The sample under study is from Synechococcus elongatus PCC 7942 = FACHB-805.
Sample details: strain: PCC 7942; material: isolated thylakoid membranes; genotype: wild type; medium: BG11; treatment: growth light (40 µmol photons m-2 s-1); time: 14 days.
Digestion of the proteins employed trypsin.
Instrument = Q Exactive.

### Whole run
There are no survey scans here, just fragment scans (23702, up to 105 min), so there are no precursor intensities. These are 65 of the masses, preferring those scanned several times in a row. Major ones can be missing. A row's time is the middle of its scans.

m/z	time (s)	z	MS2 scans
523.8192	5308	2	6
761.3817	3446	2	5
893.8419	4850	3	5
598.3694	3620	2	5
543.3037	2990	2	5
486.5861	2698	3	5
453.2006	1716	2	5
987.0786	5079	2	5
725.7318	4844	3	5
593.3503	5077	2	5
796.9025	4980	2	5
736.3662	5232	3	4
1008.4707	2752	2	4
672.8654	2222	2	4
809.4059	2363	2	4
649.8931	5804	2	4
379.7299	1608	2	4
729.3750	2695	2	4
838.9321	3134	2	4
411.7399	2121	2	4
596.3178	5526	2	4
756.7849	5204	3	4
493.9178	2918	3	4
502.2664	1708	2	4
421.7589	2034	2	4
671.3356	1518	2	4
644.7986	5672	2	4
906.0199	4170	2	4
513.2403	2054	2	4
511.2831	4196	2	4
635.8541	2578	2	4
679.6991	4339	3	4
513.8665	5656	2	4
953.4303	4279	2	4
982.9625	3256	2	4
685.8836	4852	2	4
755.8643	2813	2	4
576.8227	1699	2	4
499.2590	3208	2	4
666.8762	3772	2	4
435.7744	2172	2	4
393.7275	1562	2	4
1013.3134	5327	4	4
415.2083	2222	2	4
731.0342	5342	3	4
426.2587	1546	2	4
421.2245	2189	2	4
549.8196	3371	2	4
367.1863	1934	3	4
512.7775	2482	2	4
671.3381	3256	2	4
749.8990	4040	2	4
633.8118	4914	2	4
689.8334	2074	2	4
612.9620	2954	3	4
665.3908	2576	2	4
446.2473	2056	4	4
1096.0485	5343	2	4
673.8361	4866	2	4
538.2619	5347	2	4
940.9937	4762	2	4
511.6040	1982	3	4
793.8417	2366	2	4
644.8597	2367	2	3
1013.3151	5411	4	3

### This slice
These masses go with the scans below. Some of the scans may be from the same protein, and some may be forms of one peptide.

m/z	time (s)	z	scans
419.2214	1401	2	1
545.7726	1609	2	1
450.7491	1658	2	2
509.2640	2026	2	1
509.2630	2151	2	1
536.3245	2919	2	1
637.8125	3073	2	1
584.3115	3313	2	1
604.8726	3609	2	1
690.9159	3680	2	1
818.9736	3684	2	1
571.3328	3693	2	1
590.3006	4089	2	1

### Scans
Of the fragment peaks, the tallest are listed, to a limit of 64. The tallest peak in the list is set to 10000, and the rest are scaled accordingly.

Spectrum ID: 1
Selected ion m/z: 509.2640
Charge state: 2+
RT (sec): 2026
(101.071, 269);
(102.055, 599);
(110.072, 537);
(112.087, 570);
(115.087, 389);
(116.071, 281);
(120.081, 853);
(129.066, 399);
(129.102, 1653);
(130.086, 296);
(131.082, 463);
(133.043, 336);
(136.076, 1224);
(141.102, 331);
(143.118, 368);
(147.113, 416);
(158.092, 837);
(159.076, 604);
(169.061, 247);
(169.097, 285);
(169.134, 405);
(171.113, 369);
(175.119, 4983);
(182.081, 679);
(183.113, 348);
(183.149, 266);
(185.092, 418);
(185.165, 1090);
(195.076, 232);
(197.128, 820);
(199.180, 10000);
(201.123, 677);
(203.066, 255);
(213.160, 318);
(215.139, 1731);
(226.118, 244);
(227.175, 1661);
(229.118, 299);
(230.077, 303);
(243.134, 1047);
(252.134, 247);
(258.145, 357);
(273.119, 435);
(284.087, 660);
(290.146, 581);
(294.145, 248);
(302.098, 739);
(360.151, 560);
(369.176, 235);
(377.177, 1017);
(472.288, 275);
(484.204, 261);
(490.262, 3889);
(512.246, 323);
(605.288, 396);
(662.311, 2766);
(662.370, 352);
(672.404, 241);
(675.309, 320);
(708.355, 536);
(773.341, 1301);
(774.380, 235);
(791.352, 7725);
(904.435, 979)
Fragment annotation: imm(E) (102.06); imm(R-NH3) (112.09); y1-NH3 (158.09); y1 (175.12); internal LS-H2O (183.11); a2 (199.18); internal LS (201.12); internal SD (203.07); internal IE-CO (215.14); b2 (227.18); internal DL (229.12); internal IE (243.13); y2-NH3 (273.12); internal EGD-H2O (284.09); y2 (290.15); y5-H2O^2 (294.15); internal EGD (302.10); y3-NH3 (360.15); y3 (377.18); y4 (490.26); y5 (605.29); y6 (662.31); y7-H2O (773.34); y7 (791.35); y8 (904.44)
Potential peptides:
1. LIEGDLSDR (0.99)

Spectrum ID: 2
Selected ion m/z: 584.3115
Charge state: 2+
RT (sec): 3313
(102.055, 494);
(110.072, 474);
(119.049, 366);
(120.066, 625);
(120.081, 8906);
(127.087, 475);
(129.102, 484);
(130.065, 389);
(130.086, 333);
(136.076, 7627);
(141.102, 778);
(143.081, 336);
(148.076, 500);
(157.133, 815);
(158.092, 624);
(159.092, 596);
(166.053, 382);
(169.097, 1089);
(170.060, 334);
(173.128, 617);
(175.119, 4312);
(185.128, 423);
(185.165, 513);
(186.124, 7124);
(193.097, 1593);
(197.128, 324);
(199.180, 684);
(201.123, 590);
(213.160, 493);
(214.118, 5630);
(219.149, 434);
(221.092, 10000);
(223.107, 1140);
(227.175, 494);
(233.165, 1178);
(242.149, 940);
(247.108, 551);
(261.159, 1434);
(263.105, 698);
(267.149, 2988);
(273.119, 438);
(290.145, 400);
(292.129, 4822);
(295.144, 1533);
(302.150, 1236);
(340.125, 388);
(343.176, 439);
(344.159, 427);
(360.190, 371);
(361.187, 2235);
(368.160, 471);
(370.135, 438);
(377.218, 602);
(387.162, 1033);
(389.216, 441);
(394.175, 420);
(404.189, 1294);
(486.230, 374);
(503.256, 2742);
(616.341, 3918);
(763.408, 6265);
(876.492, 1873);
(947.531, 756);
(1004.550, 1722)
Fragment annotation: imm(F) (120.08); imm(Y) (136.08); internal AL-CO (157.13); y1-NH3 (158.09); y1 (175.12); internal AL (185.13); internal LV-CO (185.17); internal VN-CO (186.12); a2 (193.10); internal LV (213.16); internal VN (214.12); b2 (221.09); internal LF-CO (233.17); internal GAL (242.15); internal LF (261.16); y2-NH3 (273.12); y2 (290.15); b3 (292.13); y3-NH3 (387.16); internal GALF (389.22); y3 (404.19); y4-NH3 (486.23); y4 (503.26); y5 (616.34); y6 (763.41); y7 (876.49); y8 (947.53); y9 (1004.55)
Potential peptides:
1. YGALFLVNDR (0.99)

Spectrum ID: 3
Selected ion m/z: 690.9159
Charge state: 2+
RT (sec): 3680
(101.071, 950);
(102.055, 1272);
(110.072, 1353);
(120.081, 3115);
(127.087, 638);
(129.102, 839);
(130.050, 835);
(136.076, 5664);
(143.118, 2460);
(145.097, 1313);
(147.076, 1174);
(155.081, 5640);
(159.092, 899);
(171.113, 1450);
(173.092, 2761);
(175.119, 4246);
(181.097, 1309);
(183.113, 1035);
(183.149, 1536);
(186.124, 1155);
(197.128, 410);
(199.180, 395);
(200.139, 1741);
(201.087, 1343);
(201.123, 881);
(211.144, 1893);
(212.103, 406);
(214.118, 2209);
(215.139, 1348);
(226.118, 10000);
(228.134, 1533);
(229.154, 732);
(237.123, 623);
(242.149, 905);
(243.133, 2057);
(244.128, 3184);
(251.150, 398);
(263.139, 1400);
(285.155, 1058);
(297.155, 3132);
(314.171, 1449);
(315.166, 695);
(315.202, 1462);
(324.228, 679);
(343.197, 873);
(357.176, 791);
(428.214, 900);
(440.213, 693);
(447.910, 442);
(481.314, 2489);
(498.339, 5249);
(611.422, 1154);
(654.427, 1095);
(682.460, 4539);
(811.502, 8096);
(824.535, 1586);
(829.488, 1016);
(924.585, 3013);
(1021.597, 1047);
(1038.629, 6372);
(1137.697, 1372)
Fragment annotation: imm(E) (102.06); internal AV-CO (143.12); a2 (145.10); b2-H2O (155.08); internal AV (171.11); b2 (173.09); y1 (175.12); internal IP-CO (183.15); internal VN-CO (186.12); internal NI-CO (200.14); internal EA (201.09); internal IP (211.14); internal VN (214.12); internal IE-CO (215.14); b3-H2O (226.12); internal NI (228.13); internal IE (243.13); b3 (244.13); internal AVN (285.16); internal IEA (314.17); a4 (315.20); internal IPL (324.23); b4 (343.20); internal NIE (357.18); internal NIEA (428.21); b5-NH3 (440.21); y4-NH3 (481.31); y4 (498.34); y5 (611.42); y6 (682.46); y7 (811.50); y8 (924.59); y9-NH3 (1021.60); y9 (1038.63); y10 (1137.70)
Potential peptides:
1. ATAVNIEAIPLLR (0.99)

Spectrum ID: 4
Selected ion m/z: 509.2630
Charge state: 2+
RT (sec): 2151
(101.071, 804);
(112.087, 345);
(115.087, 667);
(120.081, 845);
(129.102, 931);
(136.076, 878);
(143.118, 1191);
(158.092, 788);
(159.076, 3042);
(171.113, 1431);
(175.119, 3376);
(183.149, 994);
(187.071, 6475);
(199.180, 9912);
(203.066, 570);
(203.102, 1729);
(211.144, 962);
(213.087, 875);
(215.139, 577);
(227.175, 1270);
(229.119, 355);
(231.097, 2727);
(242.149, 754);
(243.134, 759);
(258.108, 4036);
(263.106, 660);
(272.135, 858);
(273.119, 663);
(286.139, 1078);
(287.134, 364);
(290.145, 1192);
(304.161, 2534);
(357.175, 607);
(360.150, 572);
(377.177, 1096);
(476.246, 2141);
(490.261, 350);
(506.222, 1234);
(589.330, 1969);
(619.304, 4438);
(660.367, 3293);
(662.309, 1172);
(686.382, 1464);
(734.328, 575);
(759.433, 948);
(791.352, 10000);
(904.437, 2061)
The same precursor as scan 1, but 2 min later. The peaks in common include that scan's b2, y1, y2, y3, y4, y6, y7 and y8.
Fragment annotation: imm(R-NH3) (112.09); y1-NH3 (158.09); y1 (175.12); a2 (199.18); b2 (227.18); y2-H2O (272.14); y2-NH3 (273.12); internal GDL (286.14); y2 (290.15); y3-NH3 (360.15); y3 (377.18); y4 (490.26); y6 (662.31); y7 (791.35); y8 (904.44)
Potential peptides:
1. LIEGDLSDR (0.99)

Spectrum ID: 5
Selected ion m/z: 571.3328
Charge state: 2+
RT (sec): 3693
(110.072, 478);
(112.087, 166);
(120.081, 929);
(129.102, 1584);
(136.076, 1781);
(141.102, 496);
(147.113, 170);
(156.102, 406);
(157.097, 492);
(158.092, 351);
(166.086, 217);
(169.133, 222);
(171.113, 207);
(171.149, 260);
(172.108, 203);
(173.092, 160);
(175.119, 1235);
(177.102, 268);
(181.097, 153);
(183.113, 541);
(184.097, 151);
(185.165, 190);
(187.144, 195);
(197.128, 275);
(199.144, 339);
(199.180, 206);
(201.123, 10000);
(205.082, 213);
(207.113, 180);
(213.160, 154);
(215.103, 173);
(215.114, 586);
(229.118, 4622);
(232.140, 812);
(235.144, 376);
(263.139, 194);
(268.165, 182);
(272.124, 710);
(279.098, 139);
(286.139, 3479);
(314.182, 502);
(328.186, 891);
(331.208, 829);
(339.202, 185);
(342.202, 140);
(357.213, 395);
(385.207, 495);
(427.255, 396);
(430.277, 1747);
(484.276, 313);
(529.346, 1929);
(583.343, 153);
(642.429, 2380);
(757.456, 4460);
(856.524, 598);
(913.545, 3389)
Fragment annotation: imm(R-NH3) (112.09); internal GV-CO (129.10); internal GV (157.10); y1-NH3 (158.09); internal LG (171.11); internal VV-CO (171.15); y1 (175.12); internal LV-CO (185.17); internal VV (199.14); a2 (201.12); internal LV (213.16); internal VD (215.10); y2-NH3 (215.11); b2 (229.12); y2 (232.14); internal GVD (272.12); b3 (286.14); y3-NH3 (314.18); internal VDL (328.19); y3 (331.21); a4 (357.21); b4 (385.21); internal VDLV (427.26); y4 (430.28); y5 (529.35); y6 (642.43); y7 (757.46); y8 (856.52); y9 (913.55)
Potential peptides:
1. DLGVDLVVVGR (0.99)

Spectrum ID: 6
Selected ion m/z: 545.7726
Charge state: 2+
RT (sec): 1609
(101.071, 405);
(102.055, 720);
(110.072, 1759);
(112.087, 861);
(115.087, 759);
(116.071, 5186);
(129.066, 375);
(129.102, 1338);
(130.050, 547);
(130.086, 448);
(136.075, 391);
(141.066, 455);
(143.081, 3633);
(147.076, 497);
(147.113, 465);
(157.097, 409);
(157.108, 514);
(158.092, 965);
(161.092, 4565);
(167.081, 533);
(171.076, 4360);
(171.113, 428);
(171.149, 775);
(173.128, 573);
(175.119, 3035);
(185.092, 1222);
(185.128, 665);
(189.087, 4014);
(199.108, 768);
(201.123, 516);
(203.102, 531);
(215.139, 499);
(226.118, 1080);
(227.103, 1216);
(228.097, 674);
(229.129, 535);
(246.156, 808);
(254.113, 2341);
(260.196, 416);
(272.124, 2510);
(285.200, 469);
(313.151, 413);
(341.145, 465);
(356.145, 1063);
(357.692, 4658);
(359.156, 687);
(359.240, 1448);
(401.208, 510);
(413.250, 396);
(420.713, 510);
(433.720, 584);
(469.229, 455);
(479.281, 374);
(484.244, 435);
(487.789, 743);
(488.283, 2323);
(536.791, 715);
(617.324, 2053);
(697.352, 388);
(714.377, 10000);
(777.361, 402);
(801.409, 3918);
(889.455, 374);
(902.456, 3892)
Fragment annotation: imm(E) (102.06); imm(R-NH3) (112.09); internal SP-CO (157.10); y1-H2O (157.11); y1-NH3 (158.09); a2 (161.09); internal SP-H2O (167.08); b2-H2O (171.08); y1 (175.12); internal SP (185.09); internal LA (185.13); b2 (189.09); internal PE-CO (199.11); internal TT (203.10); internal PE (227.10); y2-NH3 (229.13); y2 (246.16); b3-H2O (272.12); internal PEE (356.15); y6^2 (357.69); b4-H2O (359.16); y3 (359.24); y7^2 (401.21); internal PEEL (469.23); y4 (488.28); y5 (617.32); y6-NH3 (697.35); y6 (714.38); y7 (801.41); y8 (902.46)
Potential peptides:
1. STTSPEELAR (0.99)

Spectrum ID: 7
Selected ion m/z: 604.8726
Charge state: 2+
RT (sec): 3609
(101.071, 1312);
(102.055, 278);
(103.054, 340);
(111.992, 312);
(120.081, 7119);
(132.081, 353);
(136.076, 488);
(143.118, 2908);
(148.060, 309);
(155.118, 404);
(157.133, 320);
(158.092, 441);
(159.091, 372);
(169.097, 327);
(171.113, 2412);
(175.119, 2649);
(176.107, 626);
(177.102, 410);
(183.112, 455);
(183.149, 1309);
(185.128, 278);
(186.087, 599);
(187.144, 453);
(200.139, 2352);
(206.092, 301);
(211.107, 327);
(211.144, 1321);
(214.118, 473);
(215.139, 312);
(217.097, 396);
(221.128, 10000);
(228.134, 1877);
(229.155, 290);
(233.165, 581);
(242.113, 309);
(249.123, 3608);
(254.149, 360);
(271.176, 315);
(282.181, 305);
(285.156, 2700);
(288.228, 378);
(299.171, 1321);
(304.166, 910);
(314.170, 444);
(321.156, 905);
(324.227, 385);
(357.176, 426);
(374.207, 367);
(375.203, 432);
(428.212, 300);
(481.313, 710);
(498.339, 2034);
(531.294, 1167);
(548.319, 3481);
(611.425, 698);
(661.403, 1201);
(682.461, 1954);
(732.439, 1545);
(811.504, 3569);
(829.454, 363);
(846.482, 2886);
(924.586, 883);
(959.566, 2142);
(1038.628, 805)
Relative to scan 3, this peptide measures about 172.09 Da lighter. The peaks in common include that scan's y1, y4, y5, y6, y7, y8 and y9. Shifted by that mass: scan 3's b4 to 171.11 (b2 here).
Fragment annotation: imm(E) (102.06); a2 (143.12); y1-NH3 (158.09); b2 (171.11); y1 (175.12); y2-NH3 (271.18); internal AIP (282.18); b3 (285.16); internal IEA (314.17); internal IPL (324.23); internal NIE (357.18); internal NIEA (428.21); y4-NH3 (481.31); y4 (498.34); y5 (611.43); y6 (682.46); y7 (811.50); y8 (924.59); y9 (1038.63)
Potential peptides:
1. AVNIEAIPLLR (0.99)

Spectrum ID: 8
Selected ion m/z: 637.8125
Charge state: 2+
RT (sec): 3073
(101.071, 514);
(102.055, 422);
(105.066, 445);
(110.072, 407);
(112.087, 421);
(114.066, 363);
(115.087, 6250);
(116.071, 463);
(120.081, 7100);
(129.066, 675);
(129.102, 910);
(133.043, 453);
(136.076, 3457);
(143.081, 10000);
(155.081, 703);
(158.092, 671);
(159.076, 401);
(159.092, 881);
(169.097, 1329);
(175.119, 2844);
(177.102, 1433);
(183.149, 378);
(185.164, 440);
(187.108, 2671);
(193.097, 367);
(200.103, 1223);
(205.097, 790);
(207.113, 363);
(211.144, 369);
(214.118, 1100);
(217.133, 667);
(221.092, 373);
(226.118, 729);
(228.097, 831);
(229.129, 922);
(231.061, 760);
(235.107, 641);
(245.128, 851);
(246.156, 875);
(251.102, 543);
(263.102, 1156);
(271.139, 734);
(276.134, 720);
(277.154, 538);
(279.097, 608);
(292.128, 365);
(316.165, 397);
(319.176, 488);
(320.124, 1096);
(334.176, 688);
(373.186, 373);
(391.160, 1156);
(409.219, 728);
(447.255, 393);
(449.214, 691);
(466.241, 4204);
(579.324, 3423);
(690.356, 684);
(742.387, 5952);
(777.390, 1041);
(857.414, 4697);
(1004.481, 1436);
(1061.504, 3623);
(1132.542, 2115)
Fragment annotation: internal AG-CO (101.07); imm(R-NH3) (112.09); a2 (115.09); imm(F) (120.08); internal AG (129.07); imm(Y) (136.08); b2 (143.08); y1-NH3 (158.09); y1 (175.12); internal GF-CO (177.10); internal GY-CO (193.10); internal AAG (200.10); internal GF (205.10); internal YA-CO (207.11); b3 (214.12); internal GY (221.09); y2-NH3 (229.13); internal YA (235.11); y2 (246.16); internal DY-CO (251.10); internal FD (263.10); b4 (271.14); internal AGF (276.13); internal YL (277.15); internal DY (279.10); internal GYA (292.13); internal GFD (320.12); internal YLG (334.18); internal AGFD (391.16); y3 (409.22); y4-NH3 (449.21); y4 (466.24); y5 (579.32); y6 (742.39); y7 (857.41); y8 (1004.48); y9 (1061.50); y10 (1132.54)
Potential peptides:
1. AAAGFDYLGYAR (0.99)

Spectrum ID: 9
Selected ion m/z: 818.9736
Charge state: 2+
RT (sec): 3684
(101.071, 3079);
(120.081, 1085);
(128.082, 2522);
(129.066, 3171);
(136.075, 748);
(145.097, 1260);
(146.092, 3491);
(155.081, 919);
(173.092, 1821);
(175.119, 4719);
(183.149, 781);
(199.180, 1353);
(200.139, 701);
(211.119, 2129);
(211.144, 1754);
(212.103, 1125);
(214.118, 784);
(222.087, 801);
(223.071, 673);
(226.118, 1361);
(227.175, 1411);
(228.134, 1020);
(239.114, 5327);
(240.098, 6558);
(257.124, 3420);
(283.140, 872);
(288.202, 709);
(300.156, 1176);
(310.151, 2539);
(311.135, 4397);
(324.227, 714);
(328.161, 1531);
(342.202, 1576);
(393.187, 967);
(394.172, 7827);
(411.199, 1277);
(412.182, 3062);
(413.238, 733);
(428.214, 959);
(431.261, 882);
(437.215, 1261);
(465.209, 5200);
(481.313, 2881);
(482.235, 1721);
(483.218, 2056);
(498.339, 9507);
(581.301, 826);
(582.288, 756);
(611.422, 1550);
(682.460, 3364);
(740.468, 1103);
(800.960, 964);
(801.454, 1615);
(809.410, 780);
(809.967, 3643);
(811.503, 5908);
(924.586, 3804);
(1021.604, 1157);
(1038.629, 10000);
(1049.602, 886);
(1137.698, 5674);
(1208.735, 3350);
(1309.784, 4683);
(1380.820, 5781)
Against scan 3, the neutral mass is about 256.12 Da heavier. Shared peaks include scan 3's y1, y4, y5, y6, y7, y8, y9 and y10.
Fragment annotation: a1 (101.07); internal AT-CO (145.10); internal AT-H2O (155.08); internal AT (173.09); y1 (175.12); internal IP-CO (183.15); internal NI-CO (200.14); internal IP (211.14); internal VN (214.12); internal NI (228.13); b2-H2O (239.11); b2-NH3 (240.10); b2 (257.12); y2 (288.20); b3-H2O (310.15); b3-NH3 (311.14); internal IPL (324.23); b3 (328.16); b4-H2O (411.20); b4-NH3 (412.18); internal NIEA (428.21); y4-NH3 (481.31); b5-H2O (482.24); b5-NH3 (483.22); y4 (498.34); b6-H2O (581.30); b6-NH3 (582.29); y5 (611.42); y6 (682.46); b8-NH3 (809.41); precursor-H2O^2 (809.97); y7 (811.50); y8 (924.59); y9-NH3 (1021.60); y9 (1038.63); y10 (1137.70); y11 (1208.74); y12 (1309.78); y13 (1380.82)
Potential peptides:
1. QQATAVNIEAIPLLR (0.99)
Probably co-isolated: LLDAIDAGEPLVLNGK (2+, m/z 819.46): b2 (227.18); b3 (342.20); b4 (413.24); y4 (431.26); y7 (740.47)

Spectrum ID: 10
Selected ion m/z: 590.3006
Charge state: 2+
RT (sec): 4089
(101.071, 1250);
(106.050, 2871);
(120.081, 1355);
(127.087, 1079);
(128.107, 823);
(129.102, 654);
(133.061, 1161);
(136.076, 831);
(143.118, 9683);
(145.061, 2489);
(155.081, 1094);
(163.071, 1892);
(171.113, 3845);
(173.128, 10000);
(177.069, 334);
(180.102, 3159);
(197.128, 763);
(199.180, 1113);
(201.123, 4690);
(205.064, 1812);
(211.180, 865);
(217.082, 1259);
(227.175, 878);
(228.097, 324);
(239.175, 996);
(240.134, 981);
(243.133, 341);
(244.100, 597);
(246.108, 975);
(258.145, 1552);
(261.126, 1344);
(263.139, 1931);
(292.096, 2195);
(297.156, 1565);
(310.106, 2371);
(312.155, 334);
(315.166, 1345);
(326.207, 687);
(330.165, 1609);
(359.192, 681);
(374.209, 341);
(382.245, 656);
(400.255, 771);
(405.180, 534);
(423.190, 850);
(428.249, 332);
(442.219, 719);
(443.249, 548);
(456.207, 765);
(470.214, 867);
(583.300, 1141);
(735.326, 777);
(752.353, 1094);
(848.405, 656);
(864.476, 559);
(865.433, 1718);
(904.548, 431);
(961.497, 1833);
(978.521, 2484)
Fragment annotation: y1 (106.05); a2 (143.12); y2-H2O (145.06); y2 (163.07); b2 (171.11); b3-H2O (240.13); y3-CH4SO (246.11); b3 (258.15); y3-H2O (292.10); b4-H2O (297.16); y3 (310.11); internal ISE-H2O (312.16); b4 (315.17); internal ISE (330.17); y4-CH4SO (359.19); internal ILM(+15.99) (374.21); a5 (400.26); y4-H2O (405.18); y4 (423.19); b5 (428.25); internal ISEI (443.25); y7 (752.35); y8 (865.43)
Potential peptides:
1. GLSGISEILM(+15.99)GS (0.99)

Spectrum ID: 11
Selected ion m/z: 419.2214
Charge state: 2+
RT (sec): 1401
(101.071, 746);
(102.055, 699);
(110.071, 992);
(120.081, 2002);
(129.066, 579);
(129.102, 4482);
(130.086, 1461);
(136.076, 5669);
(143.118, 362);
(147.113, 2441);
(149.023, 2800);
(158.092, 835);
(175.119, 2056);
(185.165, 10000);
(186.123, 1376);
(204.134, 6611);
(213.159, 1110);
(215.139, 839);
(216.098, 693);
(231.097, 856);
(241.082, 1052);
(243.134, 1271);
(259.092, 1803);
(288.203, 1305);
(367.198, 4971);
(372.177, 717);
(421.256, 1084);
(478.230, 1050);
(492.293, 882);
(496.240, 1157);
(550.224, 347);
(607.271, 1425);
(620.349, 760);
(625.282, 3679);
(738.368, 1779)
Fragment annotation: imm(E) (102.06); y1-H2O (129.10); y1-NH3 (130.09); imm(Y) (136.08); y1 (147.11); a2 (185.17); y2-H2O (186.12); y2 (204.13); b2 (213.16); internal IE-CO (215.14); internal EE-CO (231.10); internal EE-H2O (241.08); internal IE (243.13); internal EE (259.09); y3 (367.20); internal IEE (372.18); y4-H2O (478.23); y4 (496.24); y5-H2O (607.27); y5 (625.28); y6 (738.37)
Potential peptides:
1. VIEEYGK (0.99)

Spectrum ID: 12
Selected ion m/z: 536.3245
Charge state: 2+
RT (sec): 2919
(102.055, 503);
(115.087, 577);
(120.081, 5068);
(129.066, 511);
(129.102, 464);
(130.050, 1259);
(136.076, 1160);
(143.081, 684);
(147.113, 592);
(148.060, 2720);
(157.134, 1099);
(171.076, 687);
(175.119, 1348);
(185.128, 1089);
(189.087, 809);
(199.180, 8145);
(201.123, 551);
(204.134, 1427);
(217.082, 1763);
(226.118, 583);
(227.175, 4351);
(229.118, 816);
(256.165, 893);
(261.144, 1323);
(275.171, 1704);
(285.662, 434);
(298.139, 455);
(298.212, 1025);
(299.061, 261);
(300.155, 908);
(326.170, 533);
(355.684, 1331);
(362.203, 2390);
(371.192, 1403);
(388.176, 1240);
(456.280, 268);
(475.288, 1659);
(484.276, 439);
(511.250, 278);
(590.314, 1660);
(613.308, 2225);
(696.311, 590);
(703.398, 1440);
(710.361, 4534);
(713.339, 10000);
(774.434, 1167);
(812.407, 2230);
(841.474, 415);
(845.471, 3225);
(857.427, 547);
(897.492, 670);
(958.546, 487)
Fragment annotation: y1-H2O (129.10); y1 (147.11); a2 (199.18); y2 (204.13); b2 (227.18); internal LAA (256.17); y3 (275.17); b3 (298.21); internal AID (300.16); y4 (362.20); internal AAID (371.19); y5 (475.29); y6 (590.31); y7 (703.40); y8 (774.43); y9 (845.47)
Potential peptides:
1. ILAAIDLSAGK (0.99)

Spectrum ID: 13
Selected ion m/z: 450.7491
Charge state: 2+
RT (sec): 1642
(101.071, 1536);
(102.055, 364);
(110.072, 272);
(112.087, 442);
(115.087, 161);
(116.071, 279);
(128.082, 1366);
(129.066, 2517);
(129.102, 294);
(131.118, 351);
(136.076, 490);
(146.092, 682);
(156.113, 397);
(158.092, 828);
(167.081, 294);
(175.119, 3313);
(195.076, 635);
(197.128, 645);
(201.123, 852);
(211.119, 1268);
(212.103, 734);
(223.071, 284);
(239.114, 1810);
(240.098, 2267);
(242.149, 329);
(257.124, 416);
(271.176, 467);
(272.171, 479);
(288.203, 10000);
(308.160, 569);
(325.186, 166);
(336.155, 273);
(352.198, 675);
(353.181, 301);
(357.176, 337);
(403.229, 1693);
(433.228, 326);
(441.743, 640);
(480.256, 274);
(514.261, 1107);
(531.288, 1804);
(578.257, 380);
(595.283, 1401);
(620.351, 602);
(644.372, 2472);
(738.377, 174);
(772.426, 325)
Fragment annotation: a1 (101.07); imm(R-NH3) (112.09); y1-NH3 (158.09); y1 (175.12); b2-H2O (239.11); b2-NH3 (240.10); internal QL (242.15); b2 (257.12); y2-NH3 (271.18); y2 (288.20); b3-H2O (352.20); b3-NH3 (353.18); internal LQD (357.18); y3 (403.23); precursor-H2O^2 (441.74); b4-H2O (480.26); y4-NH3 (514.26); y4 (531.29); b5-H2O (595.28); y5 (644.37); y6 (772.43)
Potential peptides:
1. QQLQDLR (0.99)

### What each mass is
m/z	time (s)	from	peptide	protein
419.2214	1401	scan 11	VIEEYGK	thiE
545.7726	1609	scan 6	STTSPEELAR	thiE
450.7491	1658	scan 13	QQLQDLR	Universal stress protein (Q31NN7)
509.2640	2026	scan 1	LIEGDLSDR	thiE
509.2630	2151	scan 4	LIEGDLSDR	thiE
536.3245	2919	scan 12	ILAAIDLSAGK	Universal stress protein (Q31NN7)
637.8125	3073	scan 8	AAAGFDYLGYAR	thiE
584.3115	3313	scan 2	YGALFLVNDR	thiE
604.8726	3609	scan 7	AVNIEAIPLLR	Universal stress protein (Q31NN7)
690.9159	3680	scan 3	ATAVNIEAIPLLR	Universal stress protein (Q31NN7)
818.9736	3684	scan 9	QQATAVNIEAIPLLR	Universal stress protein (Q31NN7)
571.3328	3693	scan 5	DLGVDLVVVGR	Universal stress protein (Q31NN7)
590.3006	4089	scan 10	GLSGISEILM(+15.99)GS	Universal stress protein (Q31NN7)

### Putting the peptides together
- Scans 1, 2, 4, 6, 8 and 11: 5 peptides of Thiamine-phosphate synthase (thiE, Q31PD2). These scans cover residues 106-121, 201-210, 247-256 and 280-291 of its 343 residues.
- Scans 3, 5, 7, 9, 10, 12 and 13: 7 peptides of Universal stress protein (Synpcc7942_1302, Q31NN7). These scans cover residues 6-16, 80-101, 115-125 and 127-138 of its 158 residues.